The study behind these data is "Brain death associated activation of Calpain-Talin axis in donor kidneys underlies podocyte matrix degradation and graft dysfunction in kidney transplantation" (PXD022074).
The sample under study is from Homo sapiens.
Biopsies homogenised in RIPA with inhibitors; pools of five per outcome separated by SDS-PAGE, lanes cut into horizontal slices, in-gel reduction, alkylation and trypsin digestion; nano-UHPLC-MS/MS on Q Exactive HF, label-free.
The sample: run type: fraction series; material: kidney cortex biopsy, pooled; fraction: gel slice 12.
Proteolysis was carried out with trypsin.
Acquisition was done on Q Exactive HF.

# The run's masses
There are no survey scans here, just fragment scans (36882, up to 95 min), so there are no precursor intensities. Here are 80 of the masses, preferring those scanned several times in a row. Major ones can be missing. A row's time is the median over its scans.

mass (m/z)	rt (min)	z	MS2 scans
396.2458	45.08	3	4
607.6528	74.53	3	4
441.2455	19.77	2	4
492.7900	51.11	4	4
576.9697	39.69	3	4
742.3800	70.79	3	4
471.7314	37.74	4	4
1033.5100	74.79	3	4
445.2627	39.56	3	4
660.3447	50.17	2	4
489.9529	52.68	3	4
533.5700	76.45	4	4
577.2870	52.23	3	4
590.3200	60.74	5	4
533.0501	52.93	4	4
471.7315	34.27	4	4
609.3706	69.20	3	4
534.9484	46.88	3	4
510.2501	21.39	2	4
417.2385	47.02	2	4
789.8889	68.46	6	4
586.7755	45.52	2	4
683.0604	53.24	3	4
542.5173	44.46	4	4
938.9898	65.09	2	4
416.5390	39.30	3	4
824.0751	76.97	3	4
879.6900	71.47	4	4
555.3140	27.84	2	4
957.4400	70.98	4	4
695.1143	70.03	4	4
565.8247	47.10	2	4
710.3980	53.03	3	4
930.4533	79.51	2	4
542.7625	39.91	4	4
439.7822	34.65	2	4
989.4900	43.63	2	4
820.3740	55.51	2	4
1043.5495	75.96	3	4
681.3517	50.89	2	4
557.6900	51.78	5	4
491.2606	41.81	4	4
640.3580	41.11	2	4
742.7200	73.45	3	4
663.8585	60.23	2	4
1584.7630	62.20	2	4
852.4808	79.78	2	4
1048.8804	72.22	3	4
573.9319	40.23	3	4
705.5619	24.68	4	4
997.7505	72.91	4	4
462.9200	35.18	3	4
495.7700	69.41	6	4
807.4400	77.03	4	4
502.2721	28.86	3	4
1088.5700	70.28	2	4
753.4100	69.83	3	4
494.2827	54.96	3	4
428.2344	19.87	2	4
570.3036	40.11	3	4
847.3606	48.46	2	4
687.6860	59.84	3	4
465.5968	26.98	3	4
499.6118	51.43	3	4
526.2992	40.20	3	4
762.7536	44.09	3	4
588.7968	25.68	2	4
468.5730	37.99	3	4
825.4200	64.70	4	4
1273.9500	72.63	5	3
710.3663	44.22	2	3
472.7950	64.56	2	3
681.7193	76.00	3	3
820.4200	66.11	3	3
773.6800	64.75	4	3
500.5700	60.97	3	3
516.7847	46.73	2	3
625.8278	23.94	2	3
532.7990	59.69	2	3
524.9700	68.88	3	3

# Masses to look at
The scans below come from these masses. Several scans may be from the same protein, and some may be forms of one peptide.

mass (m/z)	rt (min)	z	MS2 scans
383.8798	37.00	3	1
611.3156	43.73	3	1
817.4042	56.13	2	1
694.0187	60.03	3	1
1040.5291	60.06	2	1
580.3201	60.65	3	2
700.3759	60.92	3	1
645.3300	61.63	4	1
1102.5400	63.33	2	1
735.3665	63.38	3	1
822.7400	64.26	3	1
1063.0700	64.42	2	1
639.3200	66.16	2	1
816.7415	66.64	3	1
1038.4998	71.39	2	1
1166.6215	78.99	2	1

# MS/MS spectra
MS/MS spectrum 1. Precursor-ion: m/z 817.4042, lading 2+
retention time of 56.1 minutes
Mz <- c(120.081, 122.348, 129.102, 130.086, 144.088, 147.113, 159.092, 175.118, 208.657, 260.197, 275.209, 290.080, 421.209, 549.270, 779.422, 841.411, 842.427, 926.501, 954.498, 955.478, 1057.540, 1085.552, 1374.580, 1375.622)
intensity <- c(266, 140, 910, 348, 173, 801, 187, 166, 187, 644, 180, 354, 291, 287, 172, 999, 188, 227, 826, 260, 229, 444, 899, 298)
Peptide call: AERDGLAQLMC(cam)ELK
Confidence: 90%
From: Bifunctional epoxide hydrolase 2 (EPHX2, P34913)
Fragment assignments:
m/z 129.102: y1-H2O
m/z 130.086: y1-NH3
m/z 147.113: y1
m/z 260.197: y2
m/z 290.080: internal-C(cam)E
m/z 421.209: b8 2+
m/z 549.270: y4
m/z 841.411: b8
m/z 926.501: a9
m/z 954.498: b9
m/z 1057.540: a10
m/z 1085.552: b10

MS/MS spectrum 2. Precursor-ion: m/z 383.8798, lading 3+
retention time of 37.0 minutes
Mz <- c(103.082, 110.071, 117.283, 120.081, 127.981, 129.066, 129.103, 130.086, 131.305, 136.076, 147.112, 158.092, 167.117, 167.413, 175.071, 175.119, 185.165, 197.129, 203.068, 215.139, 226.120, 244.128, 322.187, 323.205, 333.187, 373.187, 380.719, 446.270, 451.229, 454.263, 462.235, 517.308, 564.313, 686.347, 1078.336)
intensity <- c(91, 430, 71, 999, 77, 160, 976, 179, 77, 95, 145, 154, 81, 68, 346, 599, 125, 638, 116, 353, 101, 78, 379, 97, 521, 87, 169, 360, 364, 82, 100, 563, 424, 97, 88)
Peptide call: EIFDKAISAR
Confidence: 99%
From: Bifunctional epoxide hydrolase 2 (EPHX2, P34913)
Fragment assignments:
m/z 120.081: imm F
m/z 158.092: y1-NH3
m/z 175.119: y1
m/z 215.139: a2
m/z 244.128: internal-DK
m/z 323.205: y6 2+
m/z 333.187: y3
m/z 380.719: y7 2+
m/z 446.270: y4
m/z 462.235: internal-FDKA
m/z 517.308: y5
m/z 686.347: b6-H2O

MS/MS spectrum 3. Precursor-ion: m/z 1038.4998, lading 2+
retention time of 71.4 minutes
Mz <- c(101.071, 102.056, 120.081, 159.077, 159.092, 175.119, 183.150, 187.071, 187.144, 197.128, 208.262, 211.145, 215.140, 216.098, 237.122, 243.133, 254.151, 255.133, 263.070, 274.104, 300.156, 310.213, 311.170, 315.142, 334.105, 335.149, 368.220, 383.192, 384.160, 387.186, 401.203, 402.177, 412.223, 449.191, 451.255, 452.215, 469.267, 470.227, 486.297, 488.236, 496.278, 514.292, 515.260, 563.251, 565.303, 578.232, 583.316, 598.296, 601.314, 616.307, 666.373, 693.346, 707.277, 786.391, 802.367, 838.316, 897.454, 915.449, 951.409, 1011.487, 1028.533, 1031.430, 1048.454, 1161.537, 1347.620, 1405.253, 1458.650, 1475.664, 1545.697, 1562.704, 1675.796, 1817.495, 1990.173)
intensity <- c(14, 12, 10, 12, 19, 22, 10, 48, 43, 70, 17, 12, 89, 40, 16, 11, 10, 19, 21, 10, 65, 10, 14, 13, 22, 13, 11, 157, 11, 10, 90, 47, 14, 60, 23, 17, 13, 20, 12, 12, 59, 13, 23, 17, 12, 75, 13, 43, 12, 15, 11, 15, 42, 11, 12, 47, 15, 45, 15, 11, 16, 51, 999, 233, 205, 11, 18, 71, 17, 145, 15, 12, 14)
Peptide call: GEITLSQWIPLMEENC(cam)R
Confidence: 99%
From: Bifunctional epoxide hydrolase 2 (EPHX2, P34913)
Fragment assignments:
m/z 101.071: imm Q
m/z 102.056: imm E
m/z 159.077: a2
m/z 159.092: imm W
m/z 175.119: y1
m/z 183.150: internal-IP-CO
m/z 187.071: b2
m/z 187.144: internal-IT-CO
m/z 197.128: internal-IT-H2O
m/z 211.145: internal-IP
m/z 215.140: internal-IT
m/z 216.098: internal-SQ
m/z 243.133: internal-EI
m/z 300.156: b3
m/z 315.142: internal-QW
m/z 335.149: y2
m/z 383.192: b4-H2O
m/z 401.203: b4
m/z 402.177: internal-SQW
m/z 449.191: y3
m/z 496.278: b5-H2O
m/z 514.292: b5
m/z 515.260: internal-LSQW
m/z 578.232: y4
m/z 583.316: b6-H2O
m/z 601.314: b6
m/z 707.277: y5
m/z 838.316: y6
m/z 897.454: b8-H2O
m/z 915.449: b8
m/z 951.409: y7
m/z 1028.533: b9
m/z 1031.430: y8-NH3
m/z 1048.454: y8
m/z 1161.537: y9
m/z 1347.620: y10
m/z 1458.650: y11-NH3
m/z 1475.664: y11
m/z 1545.697: y12-NH3
m/z 1562.704: y12
m/z 1675.796: y13

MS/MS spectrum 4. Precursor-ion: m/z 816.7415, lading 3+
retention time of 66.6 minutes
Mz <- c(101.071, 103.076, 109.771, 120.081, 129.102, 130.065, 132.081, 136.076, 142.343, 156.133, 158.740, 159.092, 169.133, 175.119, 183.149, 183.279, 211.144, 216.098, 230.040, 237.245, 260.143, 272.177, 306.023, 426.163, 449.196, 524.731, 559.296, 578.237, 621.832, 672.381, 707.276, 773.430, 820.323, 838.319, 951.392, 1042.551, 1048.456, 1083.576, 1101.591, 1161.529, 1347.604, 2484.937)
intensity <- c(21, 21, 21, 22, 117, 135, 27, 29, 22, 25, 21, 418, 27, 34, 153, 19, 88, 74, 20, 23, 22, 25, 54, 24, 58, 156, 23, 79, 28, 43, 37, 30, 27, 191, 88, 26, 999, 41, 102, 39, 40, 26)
Against scan 3, this peptide measures about 372.22 Da heavier. The peaks in common include scan 3's y3, y4, y5, y6, y7, y8, y9 and y10. Moved by the same mass: scan 3's b2 to 559.296 (b5 here), b3 to 672.381 (b6 here), b4 to 773.430 (b7 here).
Peptide call: LMKGEITLSQWIPLMEENC(cam)R
Confidence: 99%
From: Bifunctional epoxide hydrolase 2 (EPHX2, P34913)
Fragment assignments:
m/z 101.071: imm Q
m/z 159.092: imm W
m/z 175.119: y1
m/z 183.149: internal-IP-CO
m/z 211.144: internal-IP
m/z 216.098: internal-SQ
m/z 260.143: internal-MK
m/z 449.196: y3
m/z 524.731: y8 2+
m/z 559.296: b5
m/z 578.237: y4
m/z 672.381: b6
m/z 707.276: y5
m/z 773.430: b7
m/z 820.323: y6-H2O
m/z 838.319: y6
m/z 951.392: y7
m/z 1048.456: y8
m/z 1083.576: b10-H2O
m/z 1101.591: b10
m/z 1161.529: y9
m/z 1347.604: y10

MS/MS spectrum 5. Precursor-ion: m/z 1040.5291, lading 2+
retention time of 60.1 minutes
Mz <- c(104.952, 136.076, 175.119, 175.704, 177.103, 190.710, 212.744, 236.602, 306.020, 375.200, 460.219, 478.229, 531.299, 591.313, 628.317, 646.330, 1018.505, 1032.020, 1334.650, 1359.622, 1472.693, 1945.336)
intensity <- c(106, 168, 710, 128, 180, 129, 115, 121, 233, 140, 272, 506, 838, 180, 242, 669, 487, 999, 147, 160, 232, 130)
Peptide call: GFTTAILTNTWLDDRAER
Confidence: 90%
From: Bifunctional epoxide hydrolase 2 (EPHX2, P34913)
Fragment assignments:
m/z 175.119: y1
m/z 177.103: a2
m/z 375.200: y3
m/z 460.219: b5-H2O
m/z 478.229: b5
m/z 531.299: y4
m/z 591.313: b6
m/z 628.317: y5-H2O
m/z 646.330: y5
m/z 1032.020: precursor-NH3 2+
m/z 1359.622: y11-NH3

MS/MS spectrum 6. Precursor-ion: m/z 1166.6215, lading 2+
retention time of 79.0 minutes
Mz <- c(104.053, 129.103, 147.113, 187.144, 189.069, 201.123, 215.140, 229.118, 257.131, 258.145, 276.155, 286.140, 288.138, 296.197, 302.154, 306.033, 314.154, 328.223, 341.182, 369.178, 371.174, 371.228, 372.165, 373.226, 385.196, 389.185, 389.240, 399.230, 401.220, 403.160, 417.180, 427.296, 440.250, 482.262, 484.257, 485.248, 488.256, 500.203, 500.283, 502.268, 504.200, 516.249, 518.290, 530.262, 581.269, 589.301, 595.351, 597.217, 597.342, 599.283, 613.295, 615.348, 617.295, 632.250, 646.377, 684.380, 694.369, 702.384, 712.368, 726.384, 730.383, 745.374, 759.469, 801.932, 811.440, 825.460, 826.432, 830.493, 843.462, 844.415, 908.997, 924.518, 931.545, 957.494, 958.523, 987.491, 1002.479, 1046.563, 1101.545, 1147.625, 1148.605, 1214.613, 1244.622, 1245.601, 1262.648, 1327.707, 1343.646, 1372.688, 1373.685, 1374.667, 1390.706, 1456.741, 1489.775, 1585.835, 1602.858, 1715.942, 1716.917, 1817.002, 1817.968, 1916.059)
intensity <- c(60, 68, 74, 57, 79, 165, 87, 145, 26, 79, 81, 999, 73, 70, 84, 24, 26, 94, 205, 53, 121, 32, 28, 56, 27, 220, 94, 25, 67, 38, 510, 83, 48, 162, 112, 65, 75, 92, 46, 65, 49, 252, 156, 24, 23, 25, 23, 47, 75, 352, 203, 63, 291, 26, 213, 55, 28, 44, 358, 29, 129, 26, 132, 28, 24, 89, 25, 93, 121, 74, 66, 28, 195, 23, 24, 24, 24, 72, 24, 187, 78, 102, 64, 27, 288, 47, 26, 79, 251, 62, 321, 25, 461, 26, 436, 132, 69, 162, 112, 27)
Peptide call: DLGMVTILVQDTDTALKELEK
Confidence: 99%
From: Bifunctional epoxide hydrolase 2 (EPHX2, P34913)
Fragment assignments:
m/z 104.053: imm M
m/z 129.103: y1-H2O
m/z 147.113: y1
m/z 187.144: internal-TI-CO
m/z 189.069: internal-GM
m/z 201.123: a2
m/z 215.140: internal-TI
m/z 229.118: b2
m/z 258.145: a3
m/z 276.155: y2
m/z 286.140: b3
m/z 288.138: internal-GMV
m/z 302.154: internal-LGM
m/z 328.223: internal-TIL
m/z 371.228: y3-H2O
m/z 389.185: a4
m/z 389.240: y3
m/z 401.220: internal-LGMV
m/z 417.180: b4
m/z 488.256: a5
m/z 516.249: b5
m/z 589.301: a6
m/z 599.283: b6-H2O
m/z 617.295: b6
m/z 646.377: y5
m/z 702.384: a7
m/z 712.368: b7-H2O
m/z 730.383: b7
m/z 801.932: y14 2+
m/z 825.460: b8-H2O
m/z 830.493: y7
m/z 843.462: b8
m/z 908.997: y16 2+
m/z 924.518: b9-H2O
m/z 931.545: y8
m/z 1147.625: y10
m/z 1262.648: y11
m/z 1372.688: y12-H2O
m/z 1373.685: y12-NH3
m/z 1390.706: y12
m/z 1489.775: y13
m/z 1585.835: y14-NH3
m/z 1602.858: y14
m/z 1715.942: y15
m/z 1817.002: y16
m/z 1916.059: y17

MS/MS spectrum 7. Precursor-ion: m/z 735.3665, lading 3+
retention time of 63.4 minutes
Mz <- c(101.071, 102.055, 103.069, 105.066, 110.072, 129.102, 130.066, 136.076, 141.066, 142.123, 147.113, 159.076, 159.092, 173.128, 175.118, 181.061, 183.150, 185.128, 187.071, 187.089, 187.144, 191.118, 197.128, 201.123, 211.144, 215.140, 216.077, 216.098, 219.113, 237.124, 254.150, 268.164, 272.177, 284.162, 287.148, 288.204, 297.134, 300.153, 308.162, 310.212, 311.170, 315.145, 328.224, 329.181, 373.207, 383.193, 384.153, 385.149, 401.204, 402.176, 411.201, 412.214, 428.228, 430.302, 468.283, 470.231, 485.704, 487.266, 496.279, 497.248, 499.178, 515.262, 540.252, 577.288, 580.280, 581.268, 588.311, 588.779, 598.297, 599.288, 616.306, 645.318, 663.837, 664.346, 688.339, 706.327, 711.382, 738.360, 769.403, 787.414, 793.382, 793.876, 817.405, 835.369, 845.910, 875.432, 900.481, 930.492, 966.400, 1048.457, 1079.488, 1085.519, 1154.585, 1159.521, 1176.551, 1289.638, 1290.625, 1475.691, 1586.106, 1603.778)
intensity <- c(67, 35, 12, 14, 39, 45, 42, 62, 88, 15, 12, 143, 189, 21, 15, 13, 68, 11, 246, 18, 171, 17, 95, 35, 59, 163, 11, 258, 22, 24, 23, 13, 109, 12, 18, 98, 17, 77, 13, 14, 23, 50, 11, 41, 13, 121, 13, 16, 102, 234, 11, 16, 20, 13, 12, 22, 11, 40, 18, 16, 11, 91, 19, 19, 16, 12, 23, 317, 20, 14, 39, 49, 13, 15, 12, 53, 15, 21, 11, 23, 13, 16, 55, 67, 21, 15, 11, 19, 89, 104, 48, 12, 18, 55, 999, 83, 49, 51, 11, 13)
Against scan 3, this peptide measures about 128.09 Da heavier. Shared peaks include that scan's b2, b3 and b4. Shifted by that mass: that scan's y3 to 577.288 (y4 here), y4 to 706.327 (y5 here), y5 to 835.369 (y6 here), y6 to 966.400 (y7 here), y7 to 1079.488 (y8 here).
Peptide call: GEITLSQWIPLMEENC(cam)RK
Confidence: 99%
From: Bifunctional epoxide hydrolase 2 (EPHX2, P34913)
Fragment assignments:
m/z 101.071: imm Q
m/z 102.055: imm E
m/z 129.102: y1-H2O
m/z 147.113: y1
m/z 159.076: a2
m/z 159.092: imm W
m/z 173.128: internal-LS-CO
m/z 183.150: internal-IP-CO
m/z 187.071: b2
m/z 187.144: internal-IT-CO
m/z 197.128: internal-IT-H2O
m/z 201.123: internal-LS
m/z 211.144: internal-IP
m/z 215.140: internal-IT
m/z 216.098: internal-SQ
m/z 287.148: internal-QW-CO
m/z 300.153: b3
m/z 310.212: internal-ITL-H2O
m/z 311.170: internal-LSQ-H2O
m/z 315.145: internal-QW
m/z 328.224: internal-ITL
m/z 329.181: internal-LSQ
m/z 373.207: a4
m/z 383.193: b4-H2O
m/z 401.204: b4
m/z 402.176: internal-SQW
m/z 428.228: internal-QWI
m/z 496.279: b5-H2O
m/z 515.262: internal-LSQW
m/z 540.252: y8 2+
m/z 577.288: y4
m/z 588.779: y9 2+
m/z 645.318: y10 2+
m/z 706.327: y5
m/z 738.360: y11 2+
m/z 793.382: y12-H2O 2+
m/z 793.876: y12-NH3 2+
m/z 835.369: y6
m/z 845.910: y13 2+
m/z 966.400: y7
m/z 1079.488: y8
m/z 1159.521: y9-NH3
m/z 1176.551: y9
m/z 1289.638: y10
m/z 1475.691: y11
m/z 1603.778: y12

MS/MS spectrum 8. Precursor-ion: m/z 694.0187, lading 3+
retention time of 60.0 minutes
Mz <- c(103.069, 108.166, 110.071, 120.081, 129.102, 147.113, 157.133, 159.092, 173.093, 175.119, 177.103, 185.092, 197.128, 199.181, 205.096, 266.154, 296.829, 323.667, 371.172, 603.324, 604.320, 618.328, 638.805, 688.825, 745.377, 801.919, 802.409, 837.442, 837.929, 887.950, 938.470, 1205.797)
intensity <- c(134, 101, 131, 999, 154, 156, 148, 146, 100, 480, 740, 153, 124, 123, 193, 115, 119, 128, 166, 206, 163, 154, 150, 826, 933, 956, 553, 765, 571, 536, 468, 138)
Peptide call: GFTTAILTNTWLDDRAER
Confidence: 99%
From: Bifunctional epoxide hydrolase 2 (EPHX2, P34913)
Fragment assignments:
m/z 120.081: imm F
m/z 159.092: imm W
m/z 173.093: internal-TA
m/z 175.119: y1
m/z 177.103: a2
m/z 205.096: b2
m/z 266.154: y4 2+
m/z 323.667: y5 2+
m/z 688.825: y11 2+
m/z 745.377: y12 2+
m/z 801.919: y13 2+
m/z 837.442: y14 2+
m/z 887.950: y15 2+
m/z 938.470: y16 2+

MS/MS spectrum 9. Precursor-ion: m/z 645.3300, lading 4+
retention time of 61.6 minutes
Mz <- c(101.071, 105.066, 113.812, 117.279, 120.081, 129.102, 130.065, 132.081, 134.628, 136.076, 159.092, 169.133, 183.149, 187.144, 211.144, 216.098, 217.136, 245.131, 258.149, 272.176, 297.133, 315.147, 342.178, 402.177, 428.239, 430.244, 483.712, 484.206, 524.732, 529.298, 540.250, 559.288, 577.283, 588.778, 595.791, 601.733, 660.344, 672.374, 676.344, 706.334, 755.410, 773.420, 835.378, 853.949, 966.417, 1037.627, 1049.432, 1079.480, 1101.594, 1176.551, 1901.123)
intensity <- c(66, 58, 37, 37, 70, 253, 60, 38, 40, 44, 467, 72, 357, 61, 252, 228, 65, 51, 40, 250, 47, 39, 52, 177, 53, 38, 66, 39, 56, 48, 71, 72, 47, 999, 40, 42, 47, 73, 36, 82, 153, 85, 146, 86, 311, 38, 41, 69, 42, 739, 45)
Peptide call: LMKGEITLSQWIPLMEENC(cam)RK as its M+2 isotope
Confidence: 98%
From: Bifunctional epoxide hydrolase 2 (EPHX2, P34913)
Fragment assignments:
m/z 101.071: imm Q
m/z 129.102: y1-H2O
m/z 159.092: imm W
m/z 183.149: internal-IP-CO
m/z 211.144: internal-IP
m/z 216.098: internal-SQ
m/z 217.136: a2
m/z 245.131: b2
m/z 315.147: internal-QW
m/z 402.177: internal-SQW
m/z 430.244: b4
m/z 483.712: y7 2+
m/z 540.250: y8 2+
m/z 559.288: b5
m/z 577.283: y4
m/z 588.778: y9 2+
m/z 672.374: b6
m/z 706.334: y5
m/z 755.410: b7-H2O
m/z 773.420: b7
m/z 835.378: y6
m/z 966.417: y7
m/z 1079.480: y8
m/z 1101.594: b10
m/z 1176.551: y9

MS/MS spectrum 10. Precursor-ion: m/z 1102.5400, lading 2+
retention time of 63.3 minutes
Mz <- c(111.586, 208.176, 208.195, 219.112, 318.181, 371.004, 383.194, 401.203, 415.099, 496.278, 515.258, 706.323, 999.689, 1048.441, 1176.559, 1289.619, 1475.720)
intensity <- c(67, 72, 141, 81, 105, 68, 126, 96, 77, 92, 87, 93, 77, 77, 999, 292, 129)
Same neutral mass as scan 7, at another charge and at about the same time. The peaks in common include scan 7's b4, y5, y9, y10 and y11.
Peptide call: GEITLSQWIPLMEENC(cam)RK
Confidence: 90%
From: Bifunctional epoxide hydrolase 2 (EPHX2, P34913)
Fragment assignments:
m/z 383.194: b4-H2O
m/z 401.203: b4
m/z 496.278: b5-H2O
m/z 515.258: internal-LSQW
m/z 706.323: y5
m/z 1176.559: y9
m/z 1289.619: y10
m/z 1475.720: y11

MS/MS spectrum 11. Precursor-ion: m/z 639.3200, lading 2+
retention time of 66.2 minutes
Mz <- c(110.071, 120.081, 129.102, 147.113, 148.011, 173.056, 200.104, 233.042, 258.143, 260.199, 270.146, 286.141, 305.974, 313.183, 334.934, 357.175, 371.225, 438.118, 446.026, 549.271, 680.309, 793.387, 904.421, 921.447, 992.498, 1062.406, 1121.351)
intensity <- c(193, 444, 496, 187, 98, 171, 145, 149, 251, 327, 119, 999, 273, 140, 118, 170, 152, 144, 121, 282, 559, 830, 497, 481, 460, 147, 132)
Relative to scan 1, the neutral mass is about 356.17 Da lighter. Shared peaks include scan 1's y1, y2 and y4.
Peptide call: DGLAQLMC(cam)ELK
Confidence: 90%
From: Bifunctional epoxide hydrolase 2 (EPHX2, P34913)
Fragment assignments:
m/z 129.102: y1-H2O
m/z 147.113: y1
m/z 173.056: b2
m/z 200.104: internal-AQ
m/z 258.143: a3
m/z 260.199: y2
m/z 286.141: b3
m/z 357.175: b4
m/z 371.225: y3-H2O
m/z 549.271: y4
m/z 680.309: y5
m/z 793.387: y6
m/z 904.421: y7-NH3
m/z 921.447: y7
m/z 992.498: y8

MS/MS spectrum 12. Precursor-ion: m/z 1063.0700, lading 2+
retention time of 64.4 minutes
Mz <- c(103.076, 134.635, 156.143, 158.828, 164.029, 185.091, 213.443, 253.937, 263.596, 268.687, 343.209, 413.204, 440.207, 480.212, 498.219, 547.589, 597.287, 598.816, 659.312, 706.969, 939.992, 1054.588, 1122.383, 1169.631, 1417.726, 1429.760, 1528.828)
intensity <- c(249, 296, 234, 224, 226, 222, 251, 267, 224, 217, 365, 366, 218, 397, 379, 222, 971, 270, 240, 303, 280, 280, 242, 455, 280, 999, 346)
Peptide call: (+26)-ASPSEVVFLDDIGANLKPAR
Confidence: 40%
From: Bifunctional epoxide hydrolase 2 (EPHX2, P34913), if the peptide is right
Fragment assignments:
m/z 185.091: b2
m/z 343.209: y3
m/z 413.204: internal-PSEV
m/z 480.212: b5-H2O
m/z 498.219: b5
m/z 597.287: b6
m/z 1054.588: y10
m/z 1169.631: y11
m/z 1429.760: y13
m/z 1528.828: y14

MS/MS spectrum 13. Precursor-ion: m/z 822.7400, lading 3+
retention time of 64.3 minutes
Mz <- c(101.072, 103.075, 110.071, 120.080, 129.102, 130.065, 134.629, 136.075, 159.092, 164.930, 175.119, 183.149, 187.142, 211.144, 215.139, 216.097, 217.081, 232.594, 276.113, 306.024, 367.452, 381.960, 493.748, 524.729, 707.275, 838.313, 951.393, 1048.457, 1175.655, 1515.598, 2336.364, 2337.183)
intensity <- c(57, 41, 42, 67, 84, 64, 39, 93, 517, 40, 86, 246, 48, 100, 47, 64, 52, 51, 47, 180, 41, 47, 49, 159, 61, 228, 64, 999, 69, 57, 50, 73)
Peptide call: LM(ox)KGEITLSQWIPLMEENC(cam)R as its M+2 isotope
Confidence: 85%
Other contenders: LM(ox)KGEITLSQ(deam)WIPLMEENC(cam)R as its M+1 isotope - 5%
From: Bifunctional epoxide hydrolase 2 (EPHX2, P34913)
Fragment assignments, assuming the first:
m/z 101.072: imm Q
m/z 159.092: imm W
m/z 175.119: y1
m/z 183.149: internal-IP-CO
m/z 187.142: internal-IT-CO
m/z 211.144: internal-IP
m/z 215.139: internal-IT
m/z 216.097: internal-SQ
m/z 524.729: y8 2+
m/z 707.275: y5
m/z 838.313: y6
m/z 951.393: y7
m/z 1048.457: y8

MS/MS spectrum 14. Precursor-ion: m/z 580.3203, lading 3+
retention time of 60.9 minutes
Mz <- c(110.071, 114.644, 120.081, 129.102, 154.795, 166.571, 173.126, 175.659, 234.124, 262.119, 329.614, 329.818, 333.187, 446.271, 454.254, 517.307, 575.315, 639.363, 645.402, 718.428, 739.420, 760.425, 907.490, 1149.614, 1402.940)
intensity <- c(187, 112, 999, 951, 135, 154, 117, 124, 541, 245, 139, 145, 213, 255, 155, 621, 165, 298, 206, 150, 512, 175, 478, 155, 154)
Relative to scan 2, the neutral mass is about 589.32 Da heavier. The peaks in common include scan 2's y3, y4 and y5.
Peptide call: NFSIKEIFDKAISAR
Confidence: 99%
From: Bifunctional epoxide hydrolase 2 (EPHX2, P34913)
Fragment assignments:
m/z 120.081: imm F
m/z 234.124: a2
m/z 262.119: b2
m/z 333.187: y3
m/z 446.271: y4
m/z 454.254: y8 2+
m/z 517.307: y5
m/z 575.315: y10 2+
m/z 639.363: y11 2+
m/z 645.402: y6
m/z 739.420: y13 2+
m/z 760.425: y7
m/z 907.490: y8
m/z 1149.614: y10

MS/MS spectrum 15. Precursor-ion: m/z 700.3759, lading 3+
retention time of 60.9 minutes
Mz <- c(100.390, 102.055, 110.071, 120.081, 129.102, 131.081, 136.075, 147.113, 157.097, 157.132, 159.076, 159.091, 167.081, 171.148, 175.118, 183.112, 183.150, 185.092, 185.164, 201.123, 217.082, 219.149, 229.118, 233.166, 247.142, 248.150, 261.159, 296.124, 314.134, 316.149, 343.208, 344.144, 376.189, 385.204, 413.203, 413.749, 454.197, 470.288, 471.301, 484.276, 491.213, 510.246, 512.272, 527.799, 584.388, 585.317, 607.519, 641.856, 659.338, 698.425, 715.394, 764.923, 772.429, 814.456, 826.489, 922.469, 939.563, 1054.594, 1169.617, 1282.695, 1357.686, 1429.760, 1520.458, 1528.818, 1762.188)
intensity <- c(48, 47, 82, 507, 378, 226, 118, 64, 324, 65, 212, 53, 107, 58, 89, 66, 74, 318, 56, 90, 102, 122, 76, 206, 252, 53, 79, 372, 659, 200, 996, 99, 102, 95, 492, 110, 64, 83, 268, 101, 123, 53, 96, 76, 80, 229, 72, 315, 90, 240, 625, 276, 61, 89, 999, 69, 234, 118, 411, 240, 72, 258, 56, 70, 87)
Peptide call: ASPSEVVFLDDIGANLKPAR
Confidence: 99%
From: Bifunctional epoxide hydrolase 2 (EPHX2, P34913)
Fragment assignments:
m/z 102.055: imm E
m/z 120.081: imm F
m/z 131.081: a2
m/z 157.097: internal-SP-CO
m/z 159.076: b2
m/z 167.081: internal-SP-H2O
m/z 175.118: y1
m/z 185.092: internal-SP
m/z 201.123: internal-EV-CO
m/z 217.082: internal-SE
m/z 219.149: internal-VF-CO
m/z 229.118: internal-EV
m/z 233.166: internal-FL-CO
m/z 247.142: internal-VF
m/z 261.159: internal-FL
m/z 296.124: internal-PSE-H2O
m/z 314.134: internal-PSE
m/z 316.149: internal-SEV
m/z 343.208: y3
m/z 344.144: internal-LDD
m/z 413.203: internal-PSEV
m/z 413.749: y8 2+
m/z 454.197: b5-H2O
m/z 470.288: y9 2+
m/z 471.301: y4
m/z 491.213: internal-FLDD
m/z 512.272: internal-PSEVV
m/z 527.799: y10 2+
m/z 584.388: y5
m/z 585.317: y11 2+
m/z 641.856: y12 2+
m/z 659.338: internal-PSEVVF
m/z 698.425: y6
m/z 715.394: y13 2+
m/z 764.923: y14 2+
m/z 814.456: y15 2+
m/z 826.489: y8
m/z 939.563: y9
m/z 1054.594: y10
m/z 1169.617: y11
m/z 1282.695: y12
m/z 1429.760: y13
m/z 1528.818: y14

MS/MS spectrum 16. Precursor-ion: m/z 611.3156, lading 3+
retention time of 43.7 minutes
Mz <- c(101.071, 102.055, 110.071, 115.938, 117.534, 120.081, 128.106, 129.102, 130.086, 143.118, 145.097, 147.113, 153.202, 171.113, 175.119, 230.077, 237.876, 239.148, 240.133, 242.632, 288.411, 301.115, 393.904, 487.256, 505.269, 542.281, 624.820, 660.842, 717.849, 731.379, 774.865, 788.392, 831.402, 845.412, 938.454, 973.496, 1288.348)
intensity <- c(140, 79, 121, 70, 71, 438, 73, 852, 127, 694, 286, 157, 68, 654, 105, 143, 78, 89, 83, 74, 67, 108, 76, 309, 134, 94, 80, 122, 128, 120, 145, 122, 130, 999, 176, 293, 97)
Peptide call: GLLNDAFQKGGPEGATTR
Confidence: 99%
From: Bifunctional epoxide hydrolase 2 (EPHX2, P34913)
Fragment assignments:
m/z 101.071: imm Q
m/z 102.055: imm E
m/z 120.081: imm F
m/z 143.118: a2
m/z 171.113: b2
m/z 175.119: y1
m/z 230.077: internal-ND
m/z 301.115: internal-NDA
m/z 487.256: y10 2+
m/z 505.269: y5
m/z 542.281: b11-H2O 2+
m/z 624.820: y12 2+
m/z 717.849: y14 2+
m/z 731.379: b7
m/z 774.865: y15 2+
m/z 788.392: y8
m/z 831.402: y16 2+
m/z 845.412: y9
m/z 973.496: y10

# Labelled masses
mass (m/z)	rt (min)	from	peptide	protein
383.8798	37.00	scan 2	EIFDKAISAR	EPHX2
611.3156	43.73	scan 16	GLLNDAFQKGGPEGATTR	EPHX2
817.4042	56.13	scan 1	AERDGLAQLMC(cam)ELK	EPHX2
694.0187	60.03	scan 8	GFTTAILTNTWLDDRAER	EPHX2
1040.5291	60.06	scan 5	GFTTAILTNTWLDDRAER	EPHX2
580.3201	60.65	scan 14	NFSIKEIFDKAISAR	EPHX2
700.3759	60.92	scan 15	ASPSEVVFLDDIGANLKPAR	EPHX2
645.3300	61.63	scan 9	LMKGEITLSQWIPLMEENC(cam)RK as its M+2 isotope	EPHX2
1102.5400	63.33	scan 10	GEITLSQWIPLMEENC(cam)RK	EPHX2
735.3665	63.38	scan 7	GEITLSQWIPLMEENC(cam)RK	EPHX2
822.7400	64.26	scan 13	LM(ox)KGEITLSQWIPLMEENC(cam)R as its M+2 isotope	EPHX2
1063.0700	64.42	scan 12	(+26)-ASPSEVVFLDDIGANLKPAR (only a guess)	EPHX2, if the peptide is right
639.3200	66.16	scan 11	DGLAQLMC(cam)ELK	EPHX2
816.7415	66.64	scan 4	LMKGEITLSQWIPLMEENC(cam)R	EPHX2
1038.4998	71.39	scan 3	GEITLSQWIPLMEENC(cam)R	EPHX2
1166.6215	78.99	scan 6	DLGMVTILVQDTDTALKELEK	EPHX2

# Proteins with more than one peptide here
- Scans 1, 2, 3, 4, 5, 6, 7, 8, 9, 10, 11, 13, 14, 15 and 16: 12 peptides of Bifunctional epoxide hydrolase 2 (EPHX2, P34913). These scans cover residues 35-73, 85-99, 116-144 and 175-215 of its 555 residues. Scan 12 may belong here too.